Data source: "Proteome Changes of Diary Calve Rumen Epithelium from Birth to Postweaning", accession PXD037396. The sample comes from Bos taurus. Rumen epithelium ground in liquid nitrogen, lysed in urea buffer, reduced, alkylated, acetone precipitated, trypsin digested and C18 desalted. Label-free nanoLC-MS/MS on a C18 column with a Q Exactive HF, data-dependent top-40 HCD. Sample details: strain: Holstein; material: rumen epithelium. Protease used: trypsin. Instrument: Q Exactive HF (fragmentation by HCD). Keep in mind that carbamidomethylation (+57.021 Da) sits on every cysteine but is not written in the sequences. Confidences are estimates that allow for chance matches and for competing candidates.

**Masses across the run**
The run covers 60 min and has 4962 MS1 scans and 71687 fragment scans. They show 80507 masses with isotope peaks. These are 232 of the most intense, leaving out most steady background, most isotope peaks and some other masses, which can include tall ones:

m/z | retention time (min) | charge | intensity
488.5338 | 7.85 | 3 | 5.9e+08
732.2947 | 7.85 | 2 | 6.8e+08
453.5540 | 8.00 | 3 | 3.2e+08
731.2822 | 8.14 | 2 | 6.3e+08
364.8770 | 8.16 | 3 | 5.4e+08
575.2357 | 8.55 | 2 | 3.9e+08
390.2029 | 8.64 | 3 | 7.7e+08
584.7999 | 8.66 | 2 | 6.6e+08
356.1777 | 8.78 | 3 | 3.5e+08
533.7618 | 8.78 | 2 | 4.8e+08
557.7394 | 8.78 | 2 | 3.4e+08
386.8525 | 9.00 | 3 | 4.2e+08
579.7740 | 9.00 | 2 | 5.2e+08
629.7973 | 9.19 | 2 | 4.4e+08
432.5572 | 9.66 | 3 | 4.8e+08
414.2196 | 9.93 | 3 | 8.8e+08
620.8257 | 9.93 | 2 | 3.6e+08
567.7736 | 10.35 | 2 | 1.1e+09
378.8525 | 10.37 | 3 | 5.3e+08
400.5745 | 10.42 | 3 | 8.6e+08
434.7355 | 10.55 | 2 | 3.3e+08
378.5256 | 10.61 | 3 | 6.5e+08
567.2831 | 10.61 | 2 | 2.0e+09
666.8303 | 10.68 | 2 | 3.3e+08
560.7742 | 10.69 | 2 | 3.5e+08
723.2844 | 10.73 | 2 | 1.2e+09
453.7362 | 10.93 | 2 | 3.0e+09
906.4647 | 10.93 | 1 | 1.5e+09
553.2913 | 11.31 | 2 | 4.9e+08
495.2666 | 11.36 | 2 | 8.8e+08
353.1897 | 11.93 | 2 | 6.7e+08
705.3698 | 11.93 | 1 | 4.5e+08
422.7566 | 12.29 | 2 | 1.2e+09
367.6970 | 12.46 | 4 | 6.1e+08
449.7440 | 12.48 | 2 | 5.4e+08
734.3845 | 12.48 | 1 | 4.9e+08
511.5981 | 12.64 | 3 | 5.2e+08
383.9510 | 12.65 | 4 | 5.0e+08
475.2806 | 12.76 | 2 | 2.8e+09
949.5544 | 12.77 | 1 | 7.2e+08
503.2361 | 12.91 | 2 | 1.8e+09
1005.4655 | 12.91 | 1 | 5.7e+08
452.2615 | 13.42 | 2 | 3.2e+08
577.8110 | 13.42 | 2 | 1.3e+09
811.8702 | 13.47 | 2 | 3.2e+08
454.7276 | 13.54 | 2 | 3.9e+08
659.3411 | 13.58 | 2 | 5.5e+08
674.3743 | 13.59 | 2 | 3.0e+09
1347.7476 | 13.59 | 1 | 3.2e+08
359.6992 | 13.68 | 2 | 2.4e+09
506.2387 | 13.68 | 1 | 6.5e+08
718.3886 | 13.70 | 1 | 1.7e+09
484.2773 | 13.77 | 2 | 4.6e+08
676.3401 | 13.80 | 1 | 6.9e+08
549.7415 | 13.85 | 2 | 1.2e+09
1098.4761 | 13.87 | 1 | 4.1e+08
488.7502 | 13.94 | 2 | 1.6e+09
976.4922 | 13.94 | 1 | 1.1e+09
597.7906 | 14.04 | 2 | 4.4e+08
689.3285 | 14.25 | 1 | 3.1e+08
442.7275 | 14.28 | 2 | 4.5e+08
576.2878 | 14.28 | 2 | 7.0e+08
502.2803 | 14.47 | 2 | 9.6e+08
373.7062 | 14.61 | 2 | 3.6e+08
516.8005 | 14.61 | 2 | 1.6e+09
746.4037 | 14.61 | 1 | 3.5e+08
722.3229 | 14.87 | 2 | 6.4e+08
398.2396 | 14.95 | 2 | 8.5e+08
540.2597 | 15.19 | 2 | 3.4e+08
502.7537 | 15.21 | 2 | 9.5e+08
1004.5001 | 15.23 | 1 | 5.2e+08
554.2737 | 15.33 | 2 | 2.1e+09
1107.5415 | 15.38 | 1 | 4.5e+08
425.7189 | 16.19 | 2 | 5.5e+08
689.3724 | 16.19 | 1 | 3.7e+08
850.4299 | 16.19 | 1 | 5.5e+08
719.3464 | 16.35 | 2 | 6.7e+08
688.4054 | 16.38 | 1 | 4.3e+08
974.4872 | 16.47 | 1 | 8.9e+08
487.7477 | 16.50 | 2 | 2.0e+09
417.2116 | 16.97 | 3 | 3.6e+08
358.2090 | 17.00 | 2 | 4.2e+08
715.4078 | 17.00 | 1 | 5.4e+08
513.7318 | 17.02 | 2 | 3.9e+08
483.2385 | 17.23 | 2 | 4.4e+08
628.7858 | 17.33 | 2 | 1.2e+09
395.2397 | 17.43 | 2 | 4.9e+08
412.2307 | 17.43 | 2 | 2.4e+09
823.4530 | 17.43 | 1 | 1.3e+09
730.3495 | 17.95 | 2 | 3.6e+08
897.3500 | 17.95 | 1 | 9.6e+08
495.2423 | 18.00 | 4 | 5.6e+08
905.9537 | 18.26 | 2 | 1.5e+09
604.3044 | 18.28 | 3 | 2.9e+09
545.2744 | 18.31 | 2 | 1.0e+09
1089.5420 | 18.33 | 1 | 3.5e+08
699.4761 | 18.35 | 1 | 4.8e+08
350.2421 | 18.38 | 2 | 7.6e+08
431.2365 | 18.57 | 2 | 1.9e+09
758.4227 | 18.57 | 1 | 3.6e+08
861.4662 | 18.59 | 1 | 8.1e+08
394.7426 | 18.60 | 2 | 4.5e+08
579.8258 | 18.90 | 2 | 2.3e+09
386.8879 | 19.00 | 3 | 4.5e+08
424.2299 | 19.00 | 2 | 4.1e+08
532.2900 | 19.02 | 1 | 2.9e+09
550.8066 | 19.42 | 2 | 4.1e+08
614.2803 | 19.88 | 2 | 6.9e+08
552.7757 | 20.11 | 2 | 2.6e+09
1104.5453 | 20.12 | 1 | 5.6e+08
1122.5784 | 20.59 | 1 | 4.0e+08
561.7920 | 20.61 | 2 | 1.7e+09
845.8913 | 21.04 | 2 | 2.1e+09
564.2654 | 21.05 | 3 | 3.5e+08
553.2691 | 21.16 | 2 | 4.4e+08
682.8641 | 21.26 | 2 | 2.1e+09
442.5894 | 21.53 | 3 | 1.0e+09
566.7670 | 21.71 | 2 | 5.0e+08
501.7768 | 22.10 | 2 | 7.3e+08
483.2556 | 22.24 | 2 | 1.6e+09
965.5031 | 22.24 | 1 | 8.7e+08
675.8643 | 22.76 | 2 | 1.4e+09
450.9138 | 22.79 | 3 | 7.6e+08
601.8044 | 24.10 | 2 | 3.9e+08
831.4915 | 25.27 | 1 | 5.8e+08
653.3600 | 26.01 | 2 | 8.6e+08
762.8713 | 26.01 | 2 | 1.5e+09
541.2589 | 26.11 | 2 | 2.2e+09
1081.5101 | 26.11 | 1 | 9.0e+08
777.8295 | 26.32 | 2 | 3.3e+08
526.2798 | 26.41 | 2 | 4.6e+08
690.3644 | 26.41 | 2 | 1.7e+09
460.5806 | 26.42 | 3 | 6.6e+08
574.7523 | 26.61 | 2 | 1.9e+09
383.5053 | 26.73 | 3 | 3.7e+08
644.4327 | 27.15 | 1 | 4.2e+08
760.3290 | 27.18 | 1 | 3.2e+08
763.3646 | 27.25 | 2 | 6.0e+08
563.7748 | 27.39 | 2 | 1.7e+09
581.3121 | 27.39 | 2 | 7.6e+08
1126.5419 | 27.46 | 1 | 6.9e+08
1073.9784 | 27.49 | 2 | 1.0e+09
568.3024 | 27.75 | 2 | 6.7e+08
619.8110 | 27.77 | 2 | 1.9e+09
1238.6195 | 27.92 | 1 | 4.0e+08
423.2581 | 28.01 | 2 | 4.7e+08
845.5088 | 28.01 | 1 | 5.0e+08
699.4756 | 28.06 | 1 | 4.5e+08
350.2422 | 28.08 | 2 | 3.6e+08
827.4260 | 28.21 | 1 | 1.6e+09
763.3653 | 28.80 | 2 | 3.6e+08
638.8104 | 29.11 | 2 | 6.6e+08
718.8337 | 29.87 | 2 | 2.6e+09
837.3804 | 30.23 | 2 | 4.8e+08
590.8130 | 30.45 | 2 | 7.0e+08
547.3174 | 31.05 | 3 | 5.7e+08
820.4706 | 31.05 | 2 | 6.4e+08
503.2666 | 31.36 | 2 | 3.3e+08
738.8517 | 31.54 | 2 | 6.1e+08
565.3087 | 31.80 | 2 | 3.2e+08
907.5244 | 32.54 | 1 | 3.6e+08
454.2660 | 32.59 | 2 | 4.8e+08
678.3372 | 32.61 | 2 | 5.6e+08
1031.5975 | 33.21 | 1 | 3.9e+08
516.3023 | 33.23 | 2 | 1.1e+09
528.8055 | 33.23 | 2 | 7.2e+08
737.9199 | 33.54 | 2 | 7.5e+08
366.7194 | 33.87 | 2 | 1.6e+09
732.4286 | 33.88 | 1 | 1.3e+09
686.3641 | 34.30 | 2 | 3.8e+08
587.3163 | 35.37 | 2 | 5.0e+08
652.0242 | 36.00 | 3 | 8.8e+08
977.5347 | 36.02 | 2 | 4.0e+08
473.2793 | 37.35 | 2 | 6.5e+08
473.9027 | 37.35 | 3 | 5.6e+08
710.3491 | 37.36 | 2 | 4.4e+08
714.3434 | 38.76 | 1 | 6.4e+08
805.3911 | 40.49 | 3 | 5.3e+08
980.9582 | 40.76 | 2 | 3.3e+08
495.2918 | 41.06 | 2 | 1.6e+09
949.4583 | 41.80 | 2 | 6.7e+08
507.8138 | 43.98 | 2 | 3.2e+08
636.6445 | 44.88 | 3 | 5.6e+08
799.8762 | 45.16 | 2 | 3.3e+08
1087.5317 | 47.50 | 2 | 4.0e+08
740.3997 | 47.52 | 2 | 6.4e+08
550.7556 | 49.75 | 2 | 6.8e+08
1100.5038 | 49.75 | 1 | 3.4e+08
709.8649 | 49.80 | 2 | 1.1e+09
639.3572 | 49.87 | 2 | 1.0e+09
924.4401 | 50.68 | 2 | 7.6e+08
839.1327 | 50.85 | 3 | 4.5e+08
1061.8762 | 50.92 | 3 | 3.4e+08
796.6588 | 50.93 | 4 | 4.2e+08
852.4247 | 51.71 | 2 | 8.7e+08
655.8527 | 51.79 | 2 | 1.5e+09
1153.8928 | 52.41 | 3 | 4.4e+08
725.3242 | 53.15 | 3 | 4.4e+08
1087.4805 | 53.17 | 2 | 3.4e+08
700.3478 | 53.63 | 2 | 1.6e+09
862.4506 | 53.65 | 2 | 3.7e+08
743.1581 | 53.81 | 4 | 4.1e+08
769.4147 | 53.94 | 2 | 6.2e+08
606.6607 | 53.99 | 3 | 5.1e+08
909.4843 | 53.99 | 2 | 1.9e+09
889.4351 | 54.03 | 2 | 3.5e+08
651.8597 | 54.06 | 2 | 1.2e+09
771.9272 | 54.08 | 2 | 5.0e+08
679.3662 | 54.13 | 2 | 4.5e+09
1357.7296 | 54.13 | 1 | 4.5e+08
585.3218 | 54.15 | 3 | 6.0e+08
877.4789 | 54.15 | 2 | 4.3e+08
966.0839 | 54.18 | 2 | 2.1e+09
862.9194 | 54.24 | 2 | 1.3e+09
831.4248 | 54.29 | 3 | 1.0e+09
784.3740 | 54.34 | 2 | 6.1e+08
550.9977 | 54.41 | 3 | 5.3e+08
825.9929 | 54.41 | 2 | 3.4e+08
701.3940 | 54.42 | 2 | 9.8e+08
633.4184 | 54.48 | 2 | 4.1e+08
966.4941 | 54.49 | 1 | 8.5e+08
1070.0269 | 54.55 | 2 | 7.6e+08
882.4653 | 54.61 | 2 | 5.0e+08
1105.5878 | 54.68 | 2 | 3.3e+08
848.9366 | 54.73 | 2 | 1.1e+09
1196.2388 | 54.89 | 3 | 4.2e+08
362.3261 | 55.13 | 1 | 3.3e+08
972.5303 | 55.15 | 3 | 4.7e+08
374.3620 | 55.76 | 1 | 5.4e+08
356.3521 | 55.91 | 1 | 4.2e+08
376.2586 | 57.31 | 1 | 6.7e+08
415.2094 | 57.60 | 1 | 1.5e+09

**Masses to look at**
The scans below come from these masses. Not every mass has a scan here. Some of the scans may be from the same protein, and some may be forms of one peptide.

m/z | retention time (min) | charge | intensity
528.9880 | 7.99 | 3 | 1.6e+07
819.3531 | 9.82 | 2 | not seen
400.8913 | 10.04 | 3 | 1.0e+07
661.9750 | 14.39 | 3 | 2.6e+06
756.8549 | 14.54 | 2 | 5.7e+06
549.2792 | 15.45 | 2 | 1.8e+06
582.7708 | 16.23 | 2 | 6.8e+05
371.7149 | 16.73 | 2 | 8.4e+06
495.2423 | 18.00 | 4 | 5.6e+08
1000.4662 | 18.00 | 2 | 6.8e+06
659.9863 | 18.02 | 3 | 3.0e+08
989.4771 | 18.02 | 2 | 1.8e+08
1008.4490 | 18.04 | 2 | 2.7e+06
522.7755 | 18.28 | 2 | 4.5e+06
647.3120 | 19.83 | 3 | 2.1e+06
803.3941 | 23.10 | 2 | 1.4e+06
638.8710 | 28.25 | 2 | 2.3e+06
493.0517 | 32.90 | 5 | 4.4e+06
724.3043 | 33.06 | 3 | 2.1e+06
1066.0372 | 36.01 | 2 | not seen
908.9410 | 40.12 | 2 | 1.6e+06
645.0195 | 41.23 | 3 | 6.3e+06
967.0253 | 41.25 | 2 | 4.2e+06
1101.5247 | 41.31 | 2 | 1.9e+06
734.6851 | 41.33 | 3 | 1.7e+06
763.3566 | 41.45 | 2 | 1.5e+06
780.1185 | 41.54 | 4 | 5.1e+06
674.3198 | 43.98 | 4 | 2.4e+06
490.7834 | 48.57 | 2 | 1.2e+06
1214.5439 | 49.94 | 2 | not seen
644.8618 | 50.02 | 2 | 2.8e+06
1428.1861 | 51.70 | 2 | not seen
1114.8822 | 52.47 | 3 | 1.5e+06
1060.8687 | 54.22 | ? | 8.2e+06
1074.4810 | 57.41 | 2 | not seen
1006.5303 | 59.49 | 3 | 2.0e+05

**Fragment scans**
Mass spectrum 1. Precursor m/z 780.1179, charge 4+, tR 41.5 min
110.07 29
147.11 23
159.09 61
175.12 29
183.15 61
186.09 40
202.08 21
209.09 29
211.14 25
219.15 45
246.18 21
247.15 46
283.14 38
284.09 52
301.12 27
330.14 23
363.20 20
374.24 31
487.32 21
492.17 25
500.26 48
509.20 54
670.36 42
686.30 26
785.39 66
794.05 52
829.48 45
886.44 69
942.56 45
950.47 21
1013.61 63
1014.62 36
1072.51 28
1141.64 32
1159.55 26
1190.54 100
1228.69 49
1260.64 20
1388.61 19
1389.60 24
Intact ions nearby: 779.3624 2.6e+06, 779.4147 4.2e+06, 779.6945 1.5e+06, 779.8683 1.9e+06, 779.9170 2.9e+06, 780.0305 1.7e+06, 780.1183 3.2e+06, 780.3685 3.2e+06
Ranked matches:
#1 EPGQDPLPSWRPQPDGEASWTDAVHSTR selected as M+1 (40%)
#2 anything else (60%)
Source protein: Tankyrase 1 binding protein 1 (TNKS1BP1, A0A3Q1N4H7), if the peptide is right
Fragment matches:
110.07 → immonium H
159.09 → immonium W
175.12 → y1
183.15 → int(PL-CO)
186.09 → int(GQ)
209.09 → b2-H2O
211.14 → int(PL)
283.14 → int(PGQ)
301.12 → int(GQD)
363.20 → y3
500.26 → y4
509.20 → b5-H2O
670.36 → y6
785.39 → y7
794.05 → y21(3+)
886.44 → y8
1072.51 → y9
1159.55 → y10
1190.54 → y21(2+)

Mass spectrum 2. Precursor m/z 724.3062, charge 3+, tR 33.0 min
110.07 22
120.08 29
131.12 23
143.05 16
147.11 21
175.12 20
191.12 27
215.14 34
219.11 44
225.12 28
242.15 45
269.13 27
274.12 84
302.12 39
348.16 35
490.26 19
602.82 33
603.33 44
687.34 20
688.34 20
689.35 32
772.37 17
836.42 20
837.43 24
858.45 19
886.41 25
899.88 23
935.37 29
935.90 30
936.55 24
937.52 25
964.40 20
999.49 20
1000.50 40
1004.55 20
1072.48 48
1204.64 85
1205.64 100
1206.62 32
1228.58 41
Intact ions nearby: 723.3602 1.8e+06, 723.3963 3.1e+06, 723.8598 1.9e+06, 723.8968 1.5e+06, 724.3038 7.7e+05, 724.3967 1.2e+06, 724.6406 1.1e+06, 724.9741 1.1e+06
Ranked matches:
#1 DWASECGHGVGEGGPGEWAGR (90%)
Source protein: Tankyrase 1 binding protein 1 (TNKS1BP1, A0A3Q1N4H7)
Fragment matches:
110.07 → immonium H
175.12 → y1
269.13 → int(GGPG)
274.12 → a2
302.12 → b2
772.37 → y7
886.41 → y9
899.88 → y18(2+)
1072.48 → y11
1228.58 → y13
Likely co-fragmented peptide: FAEVYFAQSQQK (2+), giving y1 147.11, b2 219.11, b3 348.16, y4 490.26, y6 689.35, y7 836.42, y8 999.49

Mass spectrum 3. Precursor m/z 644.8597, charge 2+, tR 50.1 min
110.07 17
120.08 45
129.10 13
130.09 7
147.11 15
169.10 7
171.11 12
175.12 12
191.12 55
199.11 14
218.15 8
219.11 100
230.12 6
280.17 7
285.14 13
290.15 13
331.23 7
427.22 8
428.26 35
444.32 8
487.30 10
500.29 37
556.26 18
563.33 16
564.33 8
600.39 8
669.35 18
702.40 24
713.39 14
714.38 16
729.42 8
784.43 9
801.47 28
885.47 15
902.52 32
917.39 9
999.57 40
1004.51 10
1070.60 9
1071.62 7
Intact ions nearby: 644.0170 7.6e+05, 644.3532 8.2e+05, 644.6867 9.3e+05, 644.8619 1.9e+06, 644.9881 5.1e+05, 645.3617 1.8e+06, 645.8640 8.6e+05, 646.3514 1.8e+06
Ranked matches:
#1 FAAPTVEEILAK (99%)
Source protein: Tankyrase 1 binding protein 1 (TNKS1BP1, A0A3Q1N4H7)
Fragment matches:
120.08 → immonium F
129.10 → y1-H2O
130.09 → y1-NH3
147.11 → y1
169.10 → int(AP)
171.11 → int(PT-CO)
191.12 → a2
199.11 → int(PT)
218.15 → y2
219.11 → b2
290.15 → b3
331.23 → y3
427.22 → int(PTVE)
444.32 → y4
500.29 → y9(2+)
556.26 → int(PTVEE)
669.35 → int(PTVEEI)
702.40 → y6
801.47 → y7
902.52 → y8
999.57 → y9
1070.60 → y10

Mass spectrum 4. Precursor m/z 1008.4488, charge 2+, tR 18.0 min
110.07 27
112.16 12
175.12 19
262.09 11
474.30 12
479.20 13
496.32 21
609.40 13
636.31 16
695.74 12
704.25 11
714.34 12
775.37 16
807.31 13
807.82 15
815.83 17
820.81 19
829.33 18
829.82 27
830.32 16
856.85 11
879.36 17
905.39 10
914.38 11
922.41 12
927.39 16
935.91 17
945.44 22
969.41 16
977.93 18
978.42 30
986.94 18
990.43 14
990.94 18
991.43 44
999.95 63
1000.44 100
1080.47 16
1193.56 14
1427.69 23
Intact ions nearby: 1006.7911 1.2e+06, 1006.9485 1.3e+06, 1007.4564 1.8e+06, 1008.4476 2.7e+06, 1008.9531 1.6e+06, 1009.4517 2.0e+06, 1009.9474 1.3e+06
Ranked matches:
#1 QQTQHAVEGDCDIHVLK + a calcium ion in place of two protons (+37.947 Da) (site open) (40%)
#2 anything else (60%)
Source protein: Alpha-2-HS-glycoprotein (AHSG, P12763), if the peptide is right
Fragment matches:
110.07 → immonium H
496.32 → y4
609.40 → y5
695.74 → b12-NH3(2+)
704.25 → b12(2+)
775.37 → b7-H2O
820.81 → b14-NH3(2+)
829.33 → b14(2+)
905.39 → y7-NH3
922.41 → y7
935.91 → y16-NH3(2+)
999.95 → p-NH3(2+)

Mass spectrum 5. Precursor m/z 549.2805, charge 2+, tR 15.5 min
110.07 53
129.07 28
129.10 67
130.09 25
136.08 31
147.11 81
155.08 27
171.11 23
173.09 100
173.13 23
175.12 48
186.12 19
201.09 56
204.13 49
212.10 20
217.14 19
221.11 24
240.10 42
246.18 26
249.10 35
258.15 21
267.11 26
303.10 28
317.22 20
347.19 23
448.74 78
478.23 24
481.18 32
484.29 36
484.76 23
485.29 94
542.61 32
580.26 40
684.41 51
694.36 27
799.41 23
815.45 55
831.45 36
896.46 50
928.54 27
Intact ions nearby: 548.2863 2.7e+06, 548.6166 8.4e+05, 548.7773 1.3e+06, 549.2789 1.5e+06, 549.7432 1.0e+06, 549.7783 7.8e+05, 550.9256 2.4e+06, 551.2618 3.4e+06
Ranked matches:
#1 AEPDHMVLGK selected as M+1 (85%)
#2 anything else (15%)
Fragment matches:
110.07 → immonium H
129.10 → y1-H2O
130.09 → y1-NH3
147.11 → y1
173.09 → a2
186.12 → y2-H2O
201.09 → b2
204.13 → y2
317.22 → y3
448.74 → y8(2+)
481.18 → int(PDHM)
580.26 → int(PDHMV)
799.41 → y7
896.46 → y8

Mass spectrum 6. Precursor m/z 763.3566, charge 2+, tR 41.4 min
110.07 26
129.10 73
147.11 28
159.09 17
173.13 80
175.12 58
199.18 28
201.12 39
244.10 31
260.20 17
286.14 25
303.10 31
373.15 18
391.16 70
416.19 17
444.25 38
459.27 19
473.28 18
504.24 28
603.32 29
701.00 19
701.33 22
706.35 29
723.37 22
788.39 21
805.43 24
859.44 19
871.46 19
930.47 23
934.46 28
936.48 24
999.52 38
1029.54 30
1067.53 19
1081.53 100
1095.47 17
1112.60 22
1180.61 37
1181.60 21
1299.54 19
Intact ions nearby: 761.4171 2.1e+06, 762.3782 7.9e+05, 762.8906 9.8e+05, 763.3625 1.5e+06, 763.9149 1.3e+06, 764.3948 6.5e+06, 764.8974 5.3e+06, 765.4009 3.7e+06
Ranked matches:
#1 SLEEMNVNTDVFK (90%)
Source protein: IKBKB interacting protein (IKBIP, A0AAA9RXF3)
Fragment matches:
129.10 → y1-H2O
147.11 → y1
173.13 → a2
201.12 → b2
723.37 → y6
936.48 → y8
1067.53 → y9
Likely co-fragmented peptide: GDILVVAAGQPEMVK (2+), giving b3 286.14, y5 603.32, y8 859.44, y9 930.47, y10 1029.54

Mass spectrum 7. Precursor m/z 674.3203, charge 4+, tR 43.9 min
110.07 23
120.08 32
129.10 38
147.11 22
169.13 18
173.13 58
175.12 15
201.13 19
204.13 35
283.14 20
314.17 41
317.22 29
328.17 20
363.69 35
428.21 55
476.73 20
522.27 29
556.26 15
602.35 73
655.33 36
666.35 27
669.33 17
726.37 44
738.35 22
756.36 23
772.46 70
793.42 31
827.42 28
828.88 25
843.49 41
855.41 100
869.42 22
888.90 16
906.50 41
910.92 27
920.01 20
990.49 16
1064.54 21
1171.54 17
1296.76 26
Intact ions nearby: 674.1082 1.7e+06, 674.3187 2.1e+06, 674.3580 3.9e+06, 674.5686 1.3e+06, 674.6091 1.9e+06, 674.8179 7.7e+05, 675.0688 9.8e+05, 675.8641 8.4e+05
Ranked matches:
#1 HTSPVFSPANPDSSVEDCLAHLGEK (90%)
Source protein: BCL2 like 13 (BCL2L13, A0AAA9SC71)
Fragment matches:
110.07 → immonium H
120.08 → immonium F
129.10 → y1-H2O
147.11 → y1
522.27 → b5
669.33 → b6
738.35 → b7-H2O
756.36 → b7
828.88 → y15(2+)
1171.54 → y10

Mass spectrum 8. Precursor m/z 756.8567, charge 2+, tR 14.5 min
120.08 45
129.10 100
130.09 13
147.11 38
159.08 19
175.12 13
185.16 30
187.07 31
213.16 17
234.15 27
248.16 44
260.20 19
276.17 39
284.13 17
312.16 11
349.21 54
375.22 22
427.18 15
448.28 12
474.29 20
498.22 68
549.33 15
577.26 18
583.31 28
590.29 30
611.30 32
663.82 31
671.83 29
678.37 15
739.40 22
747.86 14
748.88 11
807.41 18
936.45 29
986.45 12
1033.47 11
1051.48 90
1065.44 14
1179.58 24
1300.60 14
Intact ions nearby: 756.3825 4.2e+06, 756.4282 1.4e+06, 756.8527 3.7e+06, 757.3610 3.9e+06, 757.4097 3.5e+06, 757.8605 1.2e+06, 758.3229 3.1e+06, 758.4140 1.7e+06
Ranked matches:
#1 GEFKDEEETVTTK (99%)
Source protein: Clathrin interactor 1 (CLINT1, A7Z035)
Fragment matches:
120.08 → immonium F
129.10 → y1-H2O
130.09 → y1-NH3
147.11 → y1
159.08 → a2
187.07 → b2
248.16 → y2
276.17 → int(FK)
349.21 → y3
448.28 → y4
549.33 → y5
577.26 → b5
590.29 → y10(2+)
663.82 → y11(2+)
678.37 → y6
747.86 → p-H2O(2+)
807.41 → y7
936.45 → y8
1033.47 → y9-H2O
1051.48 → y9
1065.44 → b9
1179.58 → y10

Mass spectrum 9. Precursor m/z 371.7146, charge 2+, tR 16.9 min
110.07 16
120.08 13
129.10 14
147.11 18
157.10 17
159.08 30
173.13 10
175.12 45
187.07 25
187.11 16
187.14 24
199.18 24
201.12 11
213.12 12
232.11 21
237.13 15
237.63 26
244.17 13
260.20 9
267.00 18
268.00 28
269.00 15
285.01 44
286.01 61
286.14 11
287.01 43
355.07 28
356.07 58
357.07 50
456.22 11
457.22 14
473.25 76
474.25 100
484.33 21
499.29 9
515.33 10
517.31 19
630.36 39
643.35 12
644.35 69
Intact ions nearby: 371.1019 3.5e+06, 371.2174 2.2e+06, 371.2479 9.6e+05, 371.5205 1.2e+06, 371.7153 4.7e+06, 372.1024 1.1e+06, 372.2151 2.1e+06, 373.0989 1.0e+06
Ranked matches:
#1 VSPGVAGR (30%)
#2 anything else (70%)
Source protein: Tankyrase 1 binding protein 1 (TNKS1BP1, A0A3Q1N4H7), if the peptide is right
Fragment matches:
175.12 → y1
187.11 → b2
643.35 → y7

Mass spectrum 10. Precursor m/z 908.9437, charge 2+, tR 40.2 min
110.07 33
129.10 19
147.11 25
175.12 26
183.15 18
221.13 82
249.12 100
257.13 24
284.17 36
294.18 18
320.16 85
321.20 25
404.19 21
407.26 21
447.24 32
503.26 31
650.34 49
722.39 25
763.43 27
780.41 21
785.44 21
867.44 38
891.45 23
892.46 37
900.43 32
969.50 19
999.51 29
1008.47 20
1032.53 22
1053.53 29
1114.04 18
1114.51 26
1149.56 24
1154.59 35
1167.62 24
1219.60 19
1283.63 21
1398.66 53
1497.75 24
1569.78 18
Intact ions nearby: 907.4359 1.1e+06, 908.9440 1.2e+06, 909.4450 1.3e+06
Ranked matches:
#1 TFAVDETSVSGYIYHK (99%)
Source protein: Regulator of nonsense transcripts 1 (UPF1, A0AAA9T089)
Fragment matches:
110.07 → immonium H
129.10 → y1-H2O
147.11 → y1
221.13 → a2
249.12 → b2
284.17 → y2
320.16 → b3
447.24 → y3
780.41 → y6
867.44 → y7
900.43 → p-NH3(2+)
1053.53 → y9
1154.59 → y10
1283.63 → y11
1398.66 → y12

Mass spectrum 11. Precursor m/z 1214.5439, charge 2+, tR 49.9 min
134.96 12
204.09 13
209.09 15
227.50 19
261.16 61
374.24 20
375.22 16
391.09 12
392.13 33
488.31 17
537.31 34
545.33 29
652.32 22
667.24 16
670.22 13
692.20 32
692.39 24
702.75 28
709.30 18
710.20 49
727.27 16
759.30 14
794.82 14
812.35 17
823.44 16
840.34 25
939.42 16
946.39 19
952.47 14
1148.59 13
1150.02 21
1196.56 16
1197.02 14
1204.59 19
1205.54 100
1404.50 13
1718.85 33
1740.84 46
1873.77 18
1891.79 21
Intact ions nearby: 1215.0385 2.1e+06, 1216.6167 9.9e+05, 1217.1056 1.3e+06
Ranked matches: no reliable match

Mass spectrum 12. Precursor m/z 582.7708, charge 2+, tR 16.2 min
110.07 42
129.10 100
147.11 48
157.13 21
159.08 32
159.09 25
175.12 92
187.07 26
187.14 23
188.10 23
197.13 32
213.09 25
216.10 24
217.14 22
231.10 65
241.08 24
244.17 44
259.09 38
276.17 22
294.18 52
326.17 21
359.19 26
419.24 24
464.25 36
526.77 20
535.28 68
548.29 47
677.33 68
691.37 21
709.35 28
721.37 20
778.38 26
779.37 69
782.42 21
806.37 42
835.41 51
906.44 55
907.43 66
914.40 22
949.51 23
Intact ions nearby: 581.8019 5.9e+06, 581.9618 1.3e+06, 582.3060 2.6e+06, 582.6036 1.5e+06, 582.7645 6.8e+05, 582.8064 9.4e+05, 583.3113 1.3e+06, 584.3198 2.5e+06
Ranked matches:
#1 EEAGGWATSTR (99%)
Source protein: Tankyrase 1 binding protein 1 (TNKS1BP1, A0A3Q1N4H7)
Fragment matches:
159.09 → immonium W
175.12 → y1
231.10 → a2
241.08 → b2-H2O
259.09 → b2
276.17 → y2
464.25 → y4
535.28 → y5
721.37 → y6
778.38 → y7
835.41 → y8
906.44 → y9

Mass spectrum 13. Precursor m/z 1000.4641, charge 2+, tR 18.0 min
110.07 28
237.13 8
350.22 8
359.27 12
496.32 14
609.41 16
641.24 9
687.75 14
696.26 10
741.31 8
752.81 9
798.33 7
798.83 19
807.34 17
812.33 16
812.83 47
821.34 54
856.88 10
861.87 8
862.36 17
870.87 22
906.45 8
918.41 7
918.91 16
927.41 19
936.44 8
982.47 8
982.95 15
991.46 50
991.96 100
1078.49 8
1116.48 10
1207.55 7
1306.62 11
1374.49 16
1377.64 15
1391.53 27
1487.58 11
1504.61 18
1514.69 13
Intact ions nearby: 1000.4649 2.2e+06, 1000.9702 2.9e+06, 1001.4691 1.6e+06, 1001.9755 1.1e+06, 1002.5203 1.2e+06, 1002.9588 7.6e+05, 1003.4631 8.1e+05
Ranked matches:
#1 QQTQHAVEGDCDIHVLK with a sodium ion in place of a proton (+21.982 Da); the site is not settled (90%)
Source protein: Alpha-2-HS-glycoprotein (AHSG, P12763)
Fragment matches:
110.07 → immonium H
237.13 → int(HV)
350.22 → int(IHV)
359.27 → y3
496.32 → y4
609.41 → y5
687.75 → b12-NH3(2+)
696.26 → b12(2+)
752.81 → b13(2+)
812.33 → b14-H2O(2+)
812.83 → b14-NH3(2+)
821.34 → b14(2+)
861.87 → b15-H2O(2+)
862.36 → b15-NH3(2+)
870.87 → b15(2+)
918.41 → b16-H2O(2+)
918.91 → b16-NH3(2+)
927.41 → b16(2+)
936.44 → y16(2+)
982.47 → y8-NH3
991.46 → p-H2O(2+)
991.96 → p-NH3(2+)
1116.48 → b10
1207.55 → y10
1306.62 → y11
1374.49 → b12-NH3
1377.64 → y12
1391.53 → b12
1487.58 → b13-NH3
1504.61 → b13
1514.69 → y13

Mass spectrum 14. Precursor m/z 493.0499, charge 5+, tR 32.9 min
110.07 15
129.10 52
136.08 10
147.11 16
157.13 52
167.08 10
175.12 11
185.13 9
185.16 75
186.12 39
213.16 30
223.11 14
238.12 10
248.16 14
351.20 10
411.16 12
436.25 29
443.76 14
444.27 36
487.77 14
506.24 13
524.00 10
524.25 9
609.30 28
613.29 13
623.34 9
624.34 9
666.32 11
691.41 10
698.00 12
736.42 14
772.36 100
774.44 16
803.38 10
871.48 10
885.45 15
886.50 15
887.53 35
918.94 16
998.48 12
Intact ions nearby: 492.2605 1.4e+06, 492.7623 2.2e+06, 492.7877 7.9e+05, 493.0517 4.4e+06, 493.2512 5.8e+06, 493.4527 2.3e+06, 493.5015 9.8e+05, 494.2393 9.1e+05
Ranked matches:
#1 AIGKPSAPQSHEVDLQHWEFGK (90%)
Source protein: Tankyrase 1 binding protein 1 (TNKS1BP1, A0A3Q1N4H7)
Fragment matches:
110.07 → immonium H
129.10 → y1-H2O
147.11 → y1
157.13 → a2
185.13 → b2
186.12 → y2-H2O
351.20 → y3
666.32 → y5
698.00 → y18(3+)
803.38 → y6
918.94 → y15(2+)

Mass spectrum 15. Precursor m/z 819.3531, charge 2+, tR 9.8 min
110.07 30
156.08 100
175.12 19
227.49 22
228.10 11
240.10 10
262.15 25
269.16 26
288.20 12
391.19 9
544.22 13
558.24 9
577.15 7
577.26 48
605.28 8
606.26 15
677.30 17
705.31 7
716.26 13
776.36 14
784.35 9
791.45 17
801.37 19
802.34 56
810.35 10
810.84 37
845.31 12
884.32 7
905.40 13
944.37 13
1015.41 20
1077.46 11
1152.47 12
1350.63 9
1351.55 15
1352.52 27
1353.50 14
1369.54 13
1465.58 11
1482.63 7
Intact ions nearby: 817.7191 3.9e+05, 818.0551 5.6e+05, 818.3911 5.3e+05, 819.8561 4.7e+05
Against scan 13, the neutral mass is about 362.22 Da lighter. Shifted by that mass: scan 13's y10 to 845.31 (y7 here), y11 to 944.37 (y8 here), y12 to 1015.41 (y9 here), y13 to 1152.47 (y10 here).
Ranked matches:
#1 QQTQHAVEGDCDIH (99%)
Source protein: Alpha-2-HS-glycoprotein (AHSG, P12763)
Fragment matches:
110.07 → immonium H
156.08 → y1
240.10 → b2-NH3
269.16 → y2
544.22 → y4
605.28 → b5-H2O
606.26 → b5-NH3
677.30 → b6-NH3
716.26 → y6
776.36 → b7-NH3
810.35 → p-H2O(2+)
810.84 → p-NH3(2+)
845.31 → y7
905.40 → b8-NH3
944.37 → y8
1015.41 → y9
1077.46 → b10-NH3
1152.47 → y10
1352.52 → b12-NH3
1369.54 → b12
1482.63 → b13

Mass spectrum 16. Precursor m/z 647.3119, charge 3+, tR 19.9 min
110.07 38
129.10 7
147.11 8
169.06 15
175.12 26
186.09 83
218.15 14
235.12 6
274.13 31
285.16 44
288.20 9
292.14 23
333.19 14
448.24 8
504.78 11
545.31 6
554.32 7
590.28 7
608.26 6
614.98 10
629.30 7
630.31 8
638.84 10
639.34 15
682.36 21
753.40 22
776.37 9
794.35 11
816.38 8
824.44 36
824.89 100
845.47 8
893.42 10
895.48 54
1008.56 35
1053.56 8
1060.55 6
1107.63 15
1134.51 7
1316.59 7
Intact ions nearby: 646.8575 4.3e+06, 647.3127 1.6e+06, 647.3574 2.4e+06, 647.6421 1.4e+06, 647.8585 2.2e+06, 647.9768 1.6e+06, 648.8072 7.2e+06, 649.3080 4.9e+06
Ranked matches:
#1 GPHPGGFRPSTWSQDASR (90%)
Source protein: Tankyrase 1 binding protein 1 (TNKS1BP1, A0A3Q1N4H7)
Fragment matches:
110.07 → immonium H
175.12 → y1
274.13 → b3-H2O
292.14 → b3
333.19 → y3
776.37 → y14(2+)
816.38 → y15-NH3(2+)
824.89 → y15(2+)
893.42 → y16(2+)
1134.51 → y10

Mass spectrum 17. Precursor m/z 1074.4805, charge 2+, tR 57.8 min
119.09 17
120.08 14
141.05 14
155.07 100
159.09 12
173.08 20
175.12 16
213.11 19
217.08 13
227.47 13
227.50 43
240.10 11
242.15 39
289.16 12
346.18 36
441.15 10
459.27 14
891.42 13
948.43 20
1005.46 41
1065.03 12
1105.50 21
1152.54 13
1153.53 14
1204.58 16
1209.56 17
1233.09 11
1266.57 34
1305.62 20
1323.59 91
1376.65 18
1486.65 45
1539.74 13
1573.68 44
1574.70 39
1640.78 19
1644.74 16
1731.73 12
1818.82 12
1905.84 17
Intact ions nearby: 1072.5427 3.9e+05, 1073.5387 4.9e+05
Ranked matches: none found

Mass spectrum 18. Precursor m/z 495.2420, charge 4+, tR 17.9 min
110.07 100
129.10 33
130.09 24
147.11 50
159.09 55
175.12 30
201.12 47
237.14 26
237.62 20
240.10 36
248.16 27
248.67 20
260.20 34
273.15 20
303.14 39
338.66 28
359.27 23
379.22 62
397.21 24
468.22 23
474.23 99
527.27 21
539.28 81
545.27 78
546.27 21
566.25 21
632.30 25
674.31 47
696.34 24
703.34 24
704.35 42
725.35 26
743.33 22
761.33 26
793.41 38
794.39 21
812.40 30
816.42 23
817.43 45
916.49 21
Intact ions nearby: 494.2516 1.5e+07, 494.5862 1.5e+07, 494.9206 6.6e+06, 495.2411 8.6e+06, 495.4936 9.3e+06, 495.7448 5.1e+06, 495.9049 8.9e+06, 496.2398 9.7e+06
Ranked matches:
#1 QQTQHAVEGDCDIHVLK (90%)
Source protein: Alpha-2-HS-glycoprotein (AHSG, P12763)
Fragment matches:
110.07 → immonium H
129.10 → y1-H2O
130.09 → y1-NH3
147.11 → y1
240.10 → b2-NH3
248.67 → y4(2+)
260.20 → y2
303.14 → b5-H2O(2+)
338.66 → b6-H2O(2+)
359.27 → y3
397.21 → b7(2+)
468.22 → b4-H2O
793.41 → b7
Likely co-fragmented peptide: SRTEAESWYQTK (3+), giving y2 248.16, b4 474.23, y4 539.28, b5 545.27, b6 674.31, y6 812.40

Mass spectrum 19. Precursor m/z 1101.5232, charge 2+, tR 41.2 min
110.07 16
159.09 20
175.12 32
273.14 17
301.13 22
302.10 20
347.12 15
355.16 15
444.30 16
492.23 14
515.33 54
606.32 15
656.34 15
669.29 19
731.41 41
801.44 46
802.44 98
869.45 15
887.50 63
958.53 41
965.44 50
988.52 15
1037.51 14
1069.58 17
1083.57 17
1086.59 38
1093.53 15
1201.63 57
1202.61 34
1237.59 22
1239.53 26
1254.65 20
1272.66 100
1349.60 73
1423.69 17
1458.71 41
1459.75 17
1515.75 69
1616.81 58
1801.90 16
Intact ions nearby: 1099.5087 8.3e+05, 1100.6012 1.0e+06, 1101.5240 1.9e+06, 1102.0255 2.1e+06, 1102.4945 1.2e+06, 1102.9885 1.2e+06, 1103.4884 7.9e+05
Ranked matches:
#1 EDGVGQTGWADQAGVTDAGLVR (99%)
Source protein: Tankyrase 1 binding protein 1 (TNKS1BP1, A0A3Q1N4H7)
Fragment matches:
159.09 → immonium W
175.12 → y1
302.10 → b3
444.30 → y4
515.33 → y5
669.29 → b7-H2O
731.41 → y7
887.50 → y9
958.53 → y10
1069.58 → y11-NH3
1086.59 → y11
1201.63 → y12
1254.65 → y13-H2O
1272.66 → y13
1458.71 → y14
1515.75 → y15
1616.81 → y16
1801.90 → y18

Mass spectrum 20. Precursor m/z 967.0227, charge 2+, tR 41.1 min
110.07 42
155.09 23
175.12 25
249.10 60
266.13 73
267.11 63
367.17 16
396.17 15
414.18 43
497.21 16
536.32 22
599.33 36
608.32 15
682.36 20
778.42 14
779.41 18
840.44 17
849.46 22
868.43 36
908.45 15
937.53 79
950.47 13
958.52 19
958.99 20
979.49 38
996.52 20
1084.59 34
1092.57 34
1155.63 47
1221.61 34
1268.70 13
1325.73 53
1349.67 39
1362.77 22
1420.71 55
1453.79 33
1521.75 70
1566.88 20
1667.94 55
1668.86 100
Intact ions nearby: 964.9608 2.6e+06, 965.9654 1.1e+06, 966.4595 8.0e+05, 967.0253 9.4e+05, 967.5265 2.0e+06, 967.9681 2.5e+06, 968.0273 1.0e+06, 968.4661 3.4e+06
Ranked matches:
#1 HQTLQGLAFPLQPQAQR (99%)
Source protein: Twinfilin actin binding protein 2 (TWF2, A0AAA9RYK0)
Fragment matches:
110.07 → immonium H
175.12 → y1
249.10 → b2-NH3
266.13 → b2
367.17 → b3
599.33 → y5
608.32 → b5
778.42 → b7
849.46 → b8
937.53 → y8
958.52 → p-NH3(2+)
996.52 → b9
1084.59 → y9
1155.63 → y10
1268.70 → y11
1325.73 → y12
1453.79 → y13
1566.88 → y14
1667.94 → y15

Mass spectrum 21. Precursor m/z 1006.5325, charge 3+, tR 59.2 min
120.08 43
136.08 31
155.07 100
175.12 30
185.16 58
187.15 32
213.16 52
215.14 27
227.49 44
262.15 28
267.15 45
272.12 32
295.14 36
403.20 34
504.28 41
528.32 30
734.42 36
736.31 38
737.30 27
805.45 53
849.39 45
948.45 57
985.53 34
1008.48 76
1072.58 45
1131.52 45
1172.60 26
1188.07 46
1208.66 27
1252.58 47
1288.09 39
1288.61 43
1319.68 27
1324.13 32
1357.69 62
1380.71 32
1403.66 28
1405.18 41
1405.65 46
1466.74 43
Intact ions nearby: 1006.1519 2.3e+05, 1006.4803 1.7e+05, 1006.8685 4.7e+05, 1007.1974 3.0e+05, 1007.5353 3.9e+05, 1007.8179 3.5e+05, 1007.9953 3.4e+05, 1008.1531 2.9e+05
Ranked matches:
#1 VVHAVEVALATFNAESN[Deamidated]GSYLQLVEISR (25%)
#2 VVHAVEVALATFNAESNGSYLQ[Deamidated]LVEISR (25%)
#3 VVHAVEVALATFNAESNGSYLQLVEISR selected as M+1 (5%)
#4 anything else (45%)
Source protein: Alpha-2-HS-glycoprotein (AHSG, P12763), if the peptide is right
Fragment matches (first sequence):
120.08 → immonium F
136.08 → immonium Y
175.12 → y1
262.15 → y2
504.28 → y4
734.42 → b7
805.45 → b8
1466.74 → y13

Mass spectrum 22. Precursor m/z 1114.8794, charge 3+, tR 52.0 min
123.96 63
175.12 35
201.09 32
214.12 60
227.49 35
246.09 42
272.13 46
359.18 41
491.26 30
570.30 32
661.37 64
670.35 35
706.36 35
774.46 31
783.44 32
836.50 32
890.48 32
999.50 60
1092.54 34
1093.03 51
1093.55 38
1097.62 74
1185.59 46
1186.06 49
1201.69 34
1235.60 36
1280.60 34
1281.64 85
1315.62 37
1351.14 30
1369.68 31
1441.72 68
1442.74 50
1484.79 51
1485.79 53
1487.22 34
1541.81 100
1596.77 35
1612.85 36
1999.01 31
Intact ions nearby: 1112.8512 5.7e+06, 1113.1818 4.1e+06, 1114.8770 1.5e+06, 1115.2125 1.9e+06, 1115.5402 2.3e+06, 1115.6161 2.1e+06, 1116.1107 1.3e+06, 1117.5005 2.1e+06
Ranked matches:
#1 EAAVSALAALCSEYHAQEPGEAEAAAQEELVK (60%)
#2 anything else (40%)
Source protein: Tubulin-specific chaperone D (TBCD, Q28205), if the peptide is right
Fragment matches:
201.09 → b2
272.13 → b3
1315.62 → y24(2+)
1351.14 → y25(2+)
1441.72 → y14

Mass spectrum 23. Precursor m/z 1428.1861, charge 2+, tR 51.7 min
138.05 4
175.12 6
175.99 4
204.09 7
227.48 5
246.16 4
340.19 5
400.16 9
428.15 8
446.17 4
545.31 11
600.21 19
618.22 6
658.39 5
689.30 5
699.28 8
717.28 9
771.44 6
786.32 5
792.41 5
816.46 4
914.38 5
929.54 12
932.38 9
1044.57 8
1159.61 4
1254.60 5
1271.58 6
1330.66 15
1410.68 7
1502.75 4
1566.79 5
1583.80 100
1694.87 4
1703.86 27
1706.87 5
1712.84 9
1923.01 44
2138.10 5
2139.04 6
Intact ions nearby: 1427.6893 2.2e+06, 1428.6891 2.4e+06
Ranked matches:
#1 ECGVGDVSQPLEPGVGNDDLSALGLEAR selected as M+1 (99%)
Source protein: Tankyrase 1 binding protein 1 (TNKS1BP1, A0A3Q1N4H7)
Fragment matches:
175.12 → y1
246.16 → y2
340.19 → int(PLE)
428.15 → b4-H2O
446.17 → b4
545.31 → y5
600.21 → b6-H2O
618.22 → b6
658.39 → y6
689.30 → a7
699.28 → b7-H2O
717.28 → b7
786.32 → b8-H2O
792.41 → y16(2+)
816.46 → y8
914.38 → b9-H2O
929.54 → y9
932.38 → b9
1044.57 → y10
1159.61 → y11
1271.58 → b12
1330.66 → y13
1566.79 → y16-NH3
1583.80 → y16
1694.87 → y17-H2O
1712.84 → y17
1923.01 → y19
2138.10 → y21

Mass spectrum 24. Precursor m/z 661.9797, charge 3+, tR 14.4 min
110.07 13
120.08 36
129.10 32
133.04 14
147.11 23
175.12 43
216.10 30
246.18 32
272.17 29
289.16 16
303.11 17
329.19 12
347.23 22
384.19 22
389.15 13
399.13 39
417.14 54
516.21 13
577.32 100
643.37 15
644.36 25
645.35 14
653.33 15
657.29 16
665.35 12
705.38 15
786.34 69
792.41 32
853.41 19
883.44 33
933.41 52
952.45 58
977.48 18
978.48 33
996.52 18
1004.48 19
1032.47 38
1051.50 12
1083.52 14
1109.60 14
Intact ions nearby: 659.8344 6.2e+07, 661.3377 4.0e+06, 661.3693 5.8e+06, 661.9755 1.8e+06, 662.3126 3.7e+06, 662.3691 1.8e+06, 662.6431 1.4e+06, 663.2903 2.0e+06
Ranked matches:
#1 NREEQEFVCSQPAHPR (99%)
Source protein: Drebrin like (DBNL, A0AAA9S978)
Fragment matches:
110.07 → immonium H
120.08 → immonium F
133.04 → immonium C(cam)
175.12 → y1
216.10 → int(SQ)
272.17 → y2
289.16 → y5(2+)
384.19 → int(SQPA)
577.32 → y5
657.29 → b5
705.38 → y6
786.34 → b6
792.41 → y7
933.41 → b7
952.45 → y8
1004.48 → a8
1032.47 → b8
1051.50 → y9

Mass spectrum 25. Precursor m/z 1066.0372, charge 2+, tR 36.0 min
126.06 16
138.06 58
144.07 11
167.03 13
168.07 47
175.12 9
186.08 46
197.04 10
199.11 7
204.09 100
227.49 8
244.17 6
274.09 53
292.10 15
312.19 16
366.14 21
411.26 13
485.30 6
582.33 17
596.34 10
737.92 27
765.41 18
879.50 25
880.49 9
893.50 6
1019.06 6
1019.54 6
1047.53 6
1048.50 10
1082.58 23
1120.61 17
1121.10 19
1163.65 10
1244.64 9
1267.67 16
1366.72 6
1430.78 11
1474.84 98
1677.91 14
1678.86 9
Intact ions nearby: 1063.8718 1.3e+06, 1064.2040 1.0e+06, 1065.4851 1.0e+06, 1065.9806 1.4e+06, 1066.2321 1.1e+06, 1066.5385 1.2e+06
Ranked matches:
#1 TPIVGQPSIPGGPVR + O-linked sugar of composition HexNAc1Hex1NeuAc1 (+656.228 Da) (site open) (90%)
Source protein: Alpha-2-HS-glycoprotein (AHSG, P12763)
Fragment matches:
138.06 → ox HexNAc fragment
144.07 → ox HexNAc fragment
168.07 → ox HexNAc-2H2O
175.12 → y1
186.08 → ox HexNAc-H2O
199.11 → b2
204.09 → ox HexNAc
274.09 → ox NeuAc-H2O
292.10 → ox NeuAc
312.19 → b3
366.14 → ox HexHexNAc
411.26 → b4
582.33 → y6
596.34 → b6
737.92 → Y0(2+)
879.50 → y9
893.50 → b9
1163.65 → y12
1474.84 → Y0
1677.91 → Y1

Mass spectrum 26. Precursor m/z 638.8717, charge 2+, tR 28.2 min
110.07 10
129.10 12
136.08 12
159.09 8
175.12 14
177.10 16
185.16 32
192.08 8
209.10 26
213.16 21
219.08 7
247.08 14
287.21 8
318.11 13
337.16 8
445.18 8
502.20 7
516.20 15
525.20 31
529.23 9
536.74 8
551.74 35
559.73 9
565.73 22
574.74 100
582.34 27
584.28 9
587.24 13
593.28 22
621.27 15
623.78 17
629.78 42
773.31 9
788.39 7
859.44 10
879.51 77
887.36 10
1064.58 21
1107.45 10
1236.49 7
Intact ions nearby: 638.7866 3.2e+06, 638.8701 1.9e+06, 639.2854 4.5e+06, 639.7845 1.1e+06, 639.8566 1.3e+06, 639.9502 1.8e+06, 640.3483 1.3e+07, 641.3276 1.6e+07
Ranked matches:
#1 IVGQPSIPGGPVR (85%)
#2 anything else (15%)
Source protein: Alpha-2-HS-glycoprotein (AHSG, P12763)
Fragment matches:
175.12 → y1
185.16 → a2
213.16 → b2
879.51 → y9
1064.58 → y11

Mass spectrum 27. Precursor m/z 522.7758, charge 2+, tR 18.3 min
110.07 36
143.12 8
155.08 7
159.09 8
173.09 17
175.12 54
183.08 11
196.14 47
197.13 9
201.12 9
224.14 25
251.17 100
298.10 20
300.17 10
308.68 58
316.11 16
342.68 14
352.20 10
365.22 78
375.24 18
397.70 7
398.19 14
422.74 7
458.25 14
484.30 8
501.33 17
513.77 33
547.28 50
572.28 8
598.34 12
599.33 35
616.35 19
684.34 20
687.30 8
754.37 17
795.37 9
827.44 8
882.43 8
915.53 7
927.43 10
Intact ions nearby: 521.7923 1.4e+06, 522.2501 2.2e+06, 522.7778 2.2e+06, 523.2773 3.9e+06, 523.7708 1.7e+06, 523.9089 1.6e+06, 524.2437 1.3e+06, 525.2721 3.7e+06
Ranked matches:
#1 EGEEVRGLR (98%)
Source protein: Centrosomal protein 250 (CEP250, A0AAA9S885)
Fragment matches:
175.12 → y1
251.17 → y4(2+)
298.10 → b3-H2O
316.11 → b3
365.22 → y6(2+)
458.25 → y8(2+)
484.30 → y4-NH3
501.33 → y4
513.77 → p-H2O(2+)

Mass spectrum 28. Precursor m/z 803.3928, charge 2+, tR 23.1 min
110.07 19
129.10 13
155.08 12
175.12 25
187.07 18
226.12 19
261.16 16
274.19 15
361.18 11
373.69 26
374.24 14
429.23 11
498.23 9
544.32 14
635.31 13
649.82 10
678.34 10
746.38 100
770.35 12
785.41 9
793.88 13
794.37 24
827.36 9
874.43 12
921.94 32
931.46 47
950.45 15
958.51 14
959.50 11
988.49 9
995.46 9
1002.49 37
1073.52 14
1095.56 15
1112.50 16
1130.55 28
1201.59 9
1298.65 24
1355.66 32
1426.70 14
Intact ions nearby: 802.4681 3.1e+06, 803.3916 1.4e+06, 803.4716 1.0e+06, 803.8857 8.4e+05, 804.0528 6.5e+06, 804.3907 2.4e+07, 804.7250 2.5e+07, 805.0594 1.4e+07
Ranked matches:
#1 KMNMLAGPQPYGGNK (90%)
Source protein: Tankyrase 1 binding protein 1 (TNKS1BP1, A0A3Q1N4H7)
Fragment matches:
129.10 → y1-H2O
226.12 → int(AGP)
261.16 → y2
373.69 → b7(2+)
635.31 → y6
746.38 → b7
988.49 → y10

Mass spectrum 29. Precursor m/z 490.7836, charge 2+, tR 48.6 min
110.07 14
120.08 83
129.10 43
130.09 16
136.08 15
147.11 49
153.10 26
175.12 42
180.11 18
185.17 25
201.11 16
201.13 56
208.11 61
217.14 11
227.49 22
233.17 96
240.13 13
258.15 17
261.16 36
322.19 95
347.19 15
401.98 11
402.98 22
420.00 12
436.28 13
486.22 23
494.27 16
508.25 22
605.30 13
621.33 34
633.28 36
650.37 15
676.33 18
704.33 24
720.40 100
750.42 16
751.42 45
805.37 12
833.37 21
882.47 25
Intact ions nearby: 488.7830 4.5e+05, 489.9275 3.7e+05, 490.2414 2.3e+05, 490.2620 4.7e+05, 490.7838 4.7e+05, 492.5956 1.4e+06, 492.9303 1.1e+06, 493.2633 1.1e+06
Ranked matches:
#1 FIVIADFR (85%)
#2 anything else (15%)
Source protein: Ribose-5-phosphate isomerase (RPIA, Q3T186)
Fragment matches:
120.08 → immonium F
175.12 → y1
233.17 → a2
261.16 → b2
322.19 → y2
508.25 → y4
621.33 → y5
720.40 → y6

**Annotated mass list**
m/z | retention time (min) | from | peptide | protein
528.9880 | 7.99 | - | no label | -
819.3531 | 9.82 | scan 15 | QQTQHAVEGDCDIH | AHSG
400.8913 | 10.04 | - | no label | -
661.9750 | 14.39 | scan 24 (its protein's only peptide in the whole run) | NREEQEFVCSQPAHPR | DBNL (rests on one peptide)
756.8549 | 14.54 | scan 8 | GEFKDEEETVTTK | CLINT1
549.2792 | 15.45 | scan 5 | AEPDHMVLGK selected as M+1 | -
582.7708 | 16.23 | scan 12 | EEAGGWATSTR | TNKS1BP1
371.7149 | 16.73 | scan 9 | VSPGVAGR (only a guess) | TNKS1BP1, if the peptide is right
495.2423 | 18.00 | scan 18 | QQTQHAVEGDCDIHVLK | AHSG
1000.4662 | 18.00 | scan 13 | QQTQHAVEGDCDIHVLK with a sodium ion in place of a proton (+21.982 Da); the site is not settled | AHSG
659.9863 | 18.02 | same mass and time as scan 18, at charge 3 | QQTQHAVEGDCDIHVLK | AHSG
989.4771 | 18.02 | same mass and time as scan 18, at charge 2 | QQTQHAVEGDCDIHVLK | AHSG
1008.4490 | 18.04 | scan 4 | QQTQHAVEGDCDIHVLK + a calcium ion in place of two protons (+37.947 Da) (site open) (only a guess) | AHSG, if the peptide is right
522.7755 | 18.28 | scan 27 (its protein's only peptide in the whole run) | EGEEVRGLR | CEP250 (rests on one peptide)
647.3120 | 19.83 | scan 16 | GPHPGGFRPSTWSQDASR | TNKS1BP1
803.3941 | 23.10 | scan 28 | KMNMLAGPQPYGGNK | TNKS1BP1
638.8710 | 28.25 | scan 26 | IVGQPSIPGGPVR | AHSG
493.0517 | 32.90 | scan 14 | AIGKPSAPQSHEVDLQHWEFGK | TNKS1BP1
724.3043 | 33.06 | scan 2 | DWASECGHGVGEGGPGEWAGR | TNKS1BP1
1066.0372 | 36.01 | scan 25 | TPIVGQPSIPGGPVR plus O-linked sugar of composition HexNAc1Hex1NeuAc1 (+656.228 Da), site not determined | AHSG
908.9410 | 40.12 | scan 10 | TFAVDETSVSGYIYHK | UPF1
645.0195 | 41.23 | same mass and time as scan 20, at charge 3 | HQTLQGLAFPLQPQAQR | TWF2
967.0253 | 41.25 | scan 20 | HQTLQGLAFPLQPQAQR | TWF2
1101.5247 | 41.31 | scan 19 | EDGVGQTGWADQAGVTDAGLVR | TNKS1BP1
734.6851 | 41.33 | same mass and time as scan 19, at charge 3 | EDGVGQTGWADQAGVTDAGLVR | TNKS1BP1
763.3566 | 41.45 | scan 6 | SLEEMNVNTDVFK | IKBIP
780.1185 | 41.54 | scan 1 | EPGQDPLPSWRPQPDGEASWTDAVHSTR selected as M+1 (only a guess) | TNKS1BP1, if the peptide is right
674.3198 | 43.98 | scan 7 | HTSPVFSPANPDSSVEDCLAHLGEK | BCL2L13
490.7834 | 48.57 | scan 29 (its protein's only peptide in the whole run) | FIVIADFR | RPIA (rests on one peptide)
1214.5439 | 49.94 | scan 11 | no label | -
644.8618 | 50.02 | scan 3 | FAAPTVEEILAK | TNKS1BP1
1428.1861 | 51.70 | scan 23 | ECGVGDVSQPLEPGVGNDDLSALGLEAR selected as M+1 | TNKS1BP1
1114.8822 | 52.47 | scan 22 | EAAVSALAALCSEYHAQEPGEAEAAAQEELVK (uncertain) | TBCD, if the peptide is right
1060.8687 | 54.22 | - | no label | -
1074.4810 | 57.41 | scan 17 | no label | -
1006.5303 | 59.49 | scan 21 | VVHAVEVALATFNAESN[Deamidated]GSYLQLVEISR (only a guess) | AHSG, if the peptide is right

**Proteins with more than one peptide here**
- Scans 2, 3, 12, 14, 16, 19, 23 and 28: 8 peptides of Tankyrase 1 binding protein 1 (TNKS1BP1, A0A3Q1N4H7). These scans cover residues 80-94, 156-167, 555-565, 842-859, 878-898, 928-949, 1273-1294 and 1421-1448 of its 1774 residues. Scans 1 and 9 may belong here too.
- Scans 13, 15, 18, 25 and 26: 4 peptides of Alpha-2-HS-glycoprotein (AHSG, P12763). These scans cover residues 104-120 and 334-348 of its 359 residues. Scans 4 and 21 may belong here too.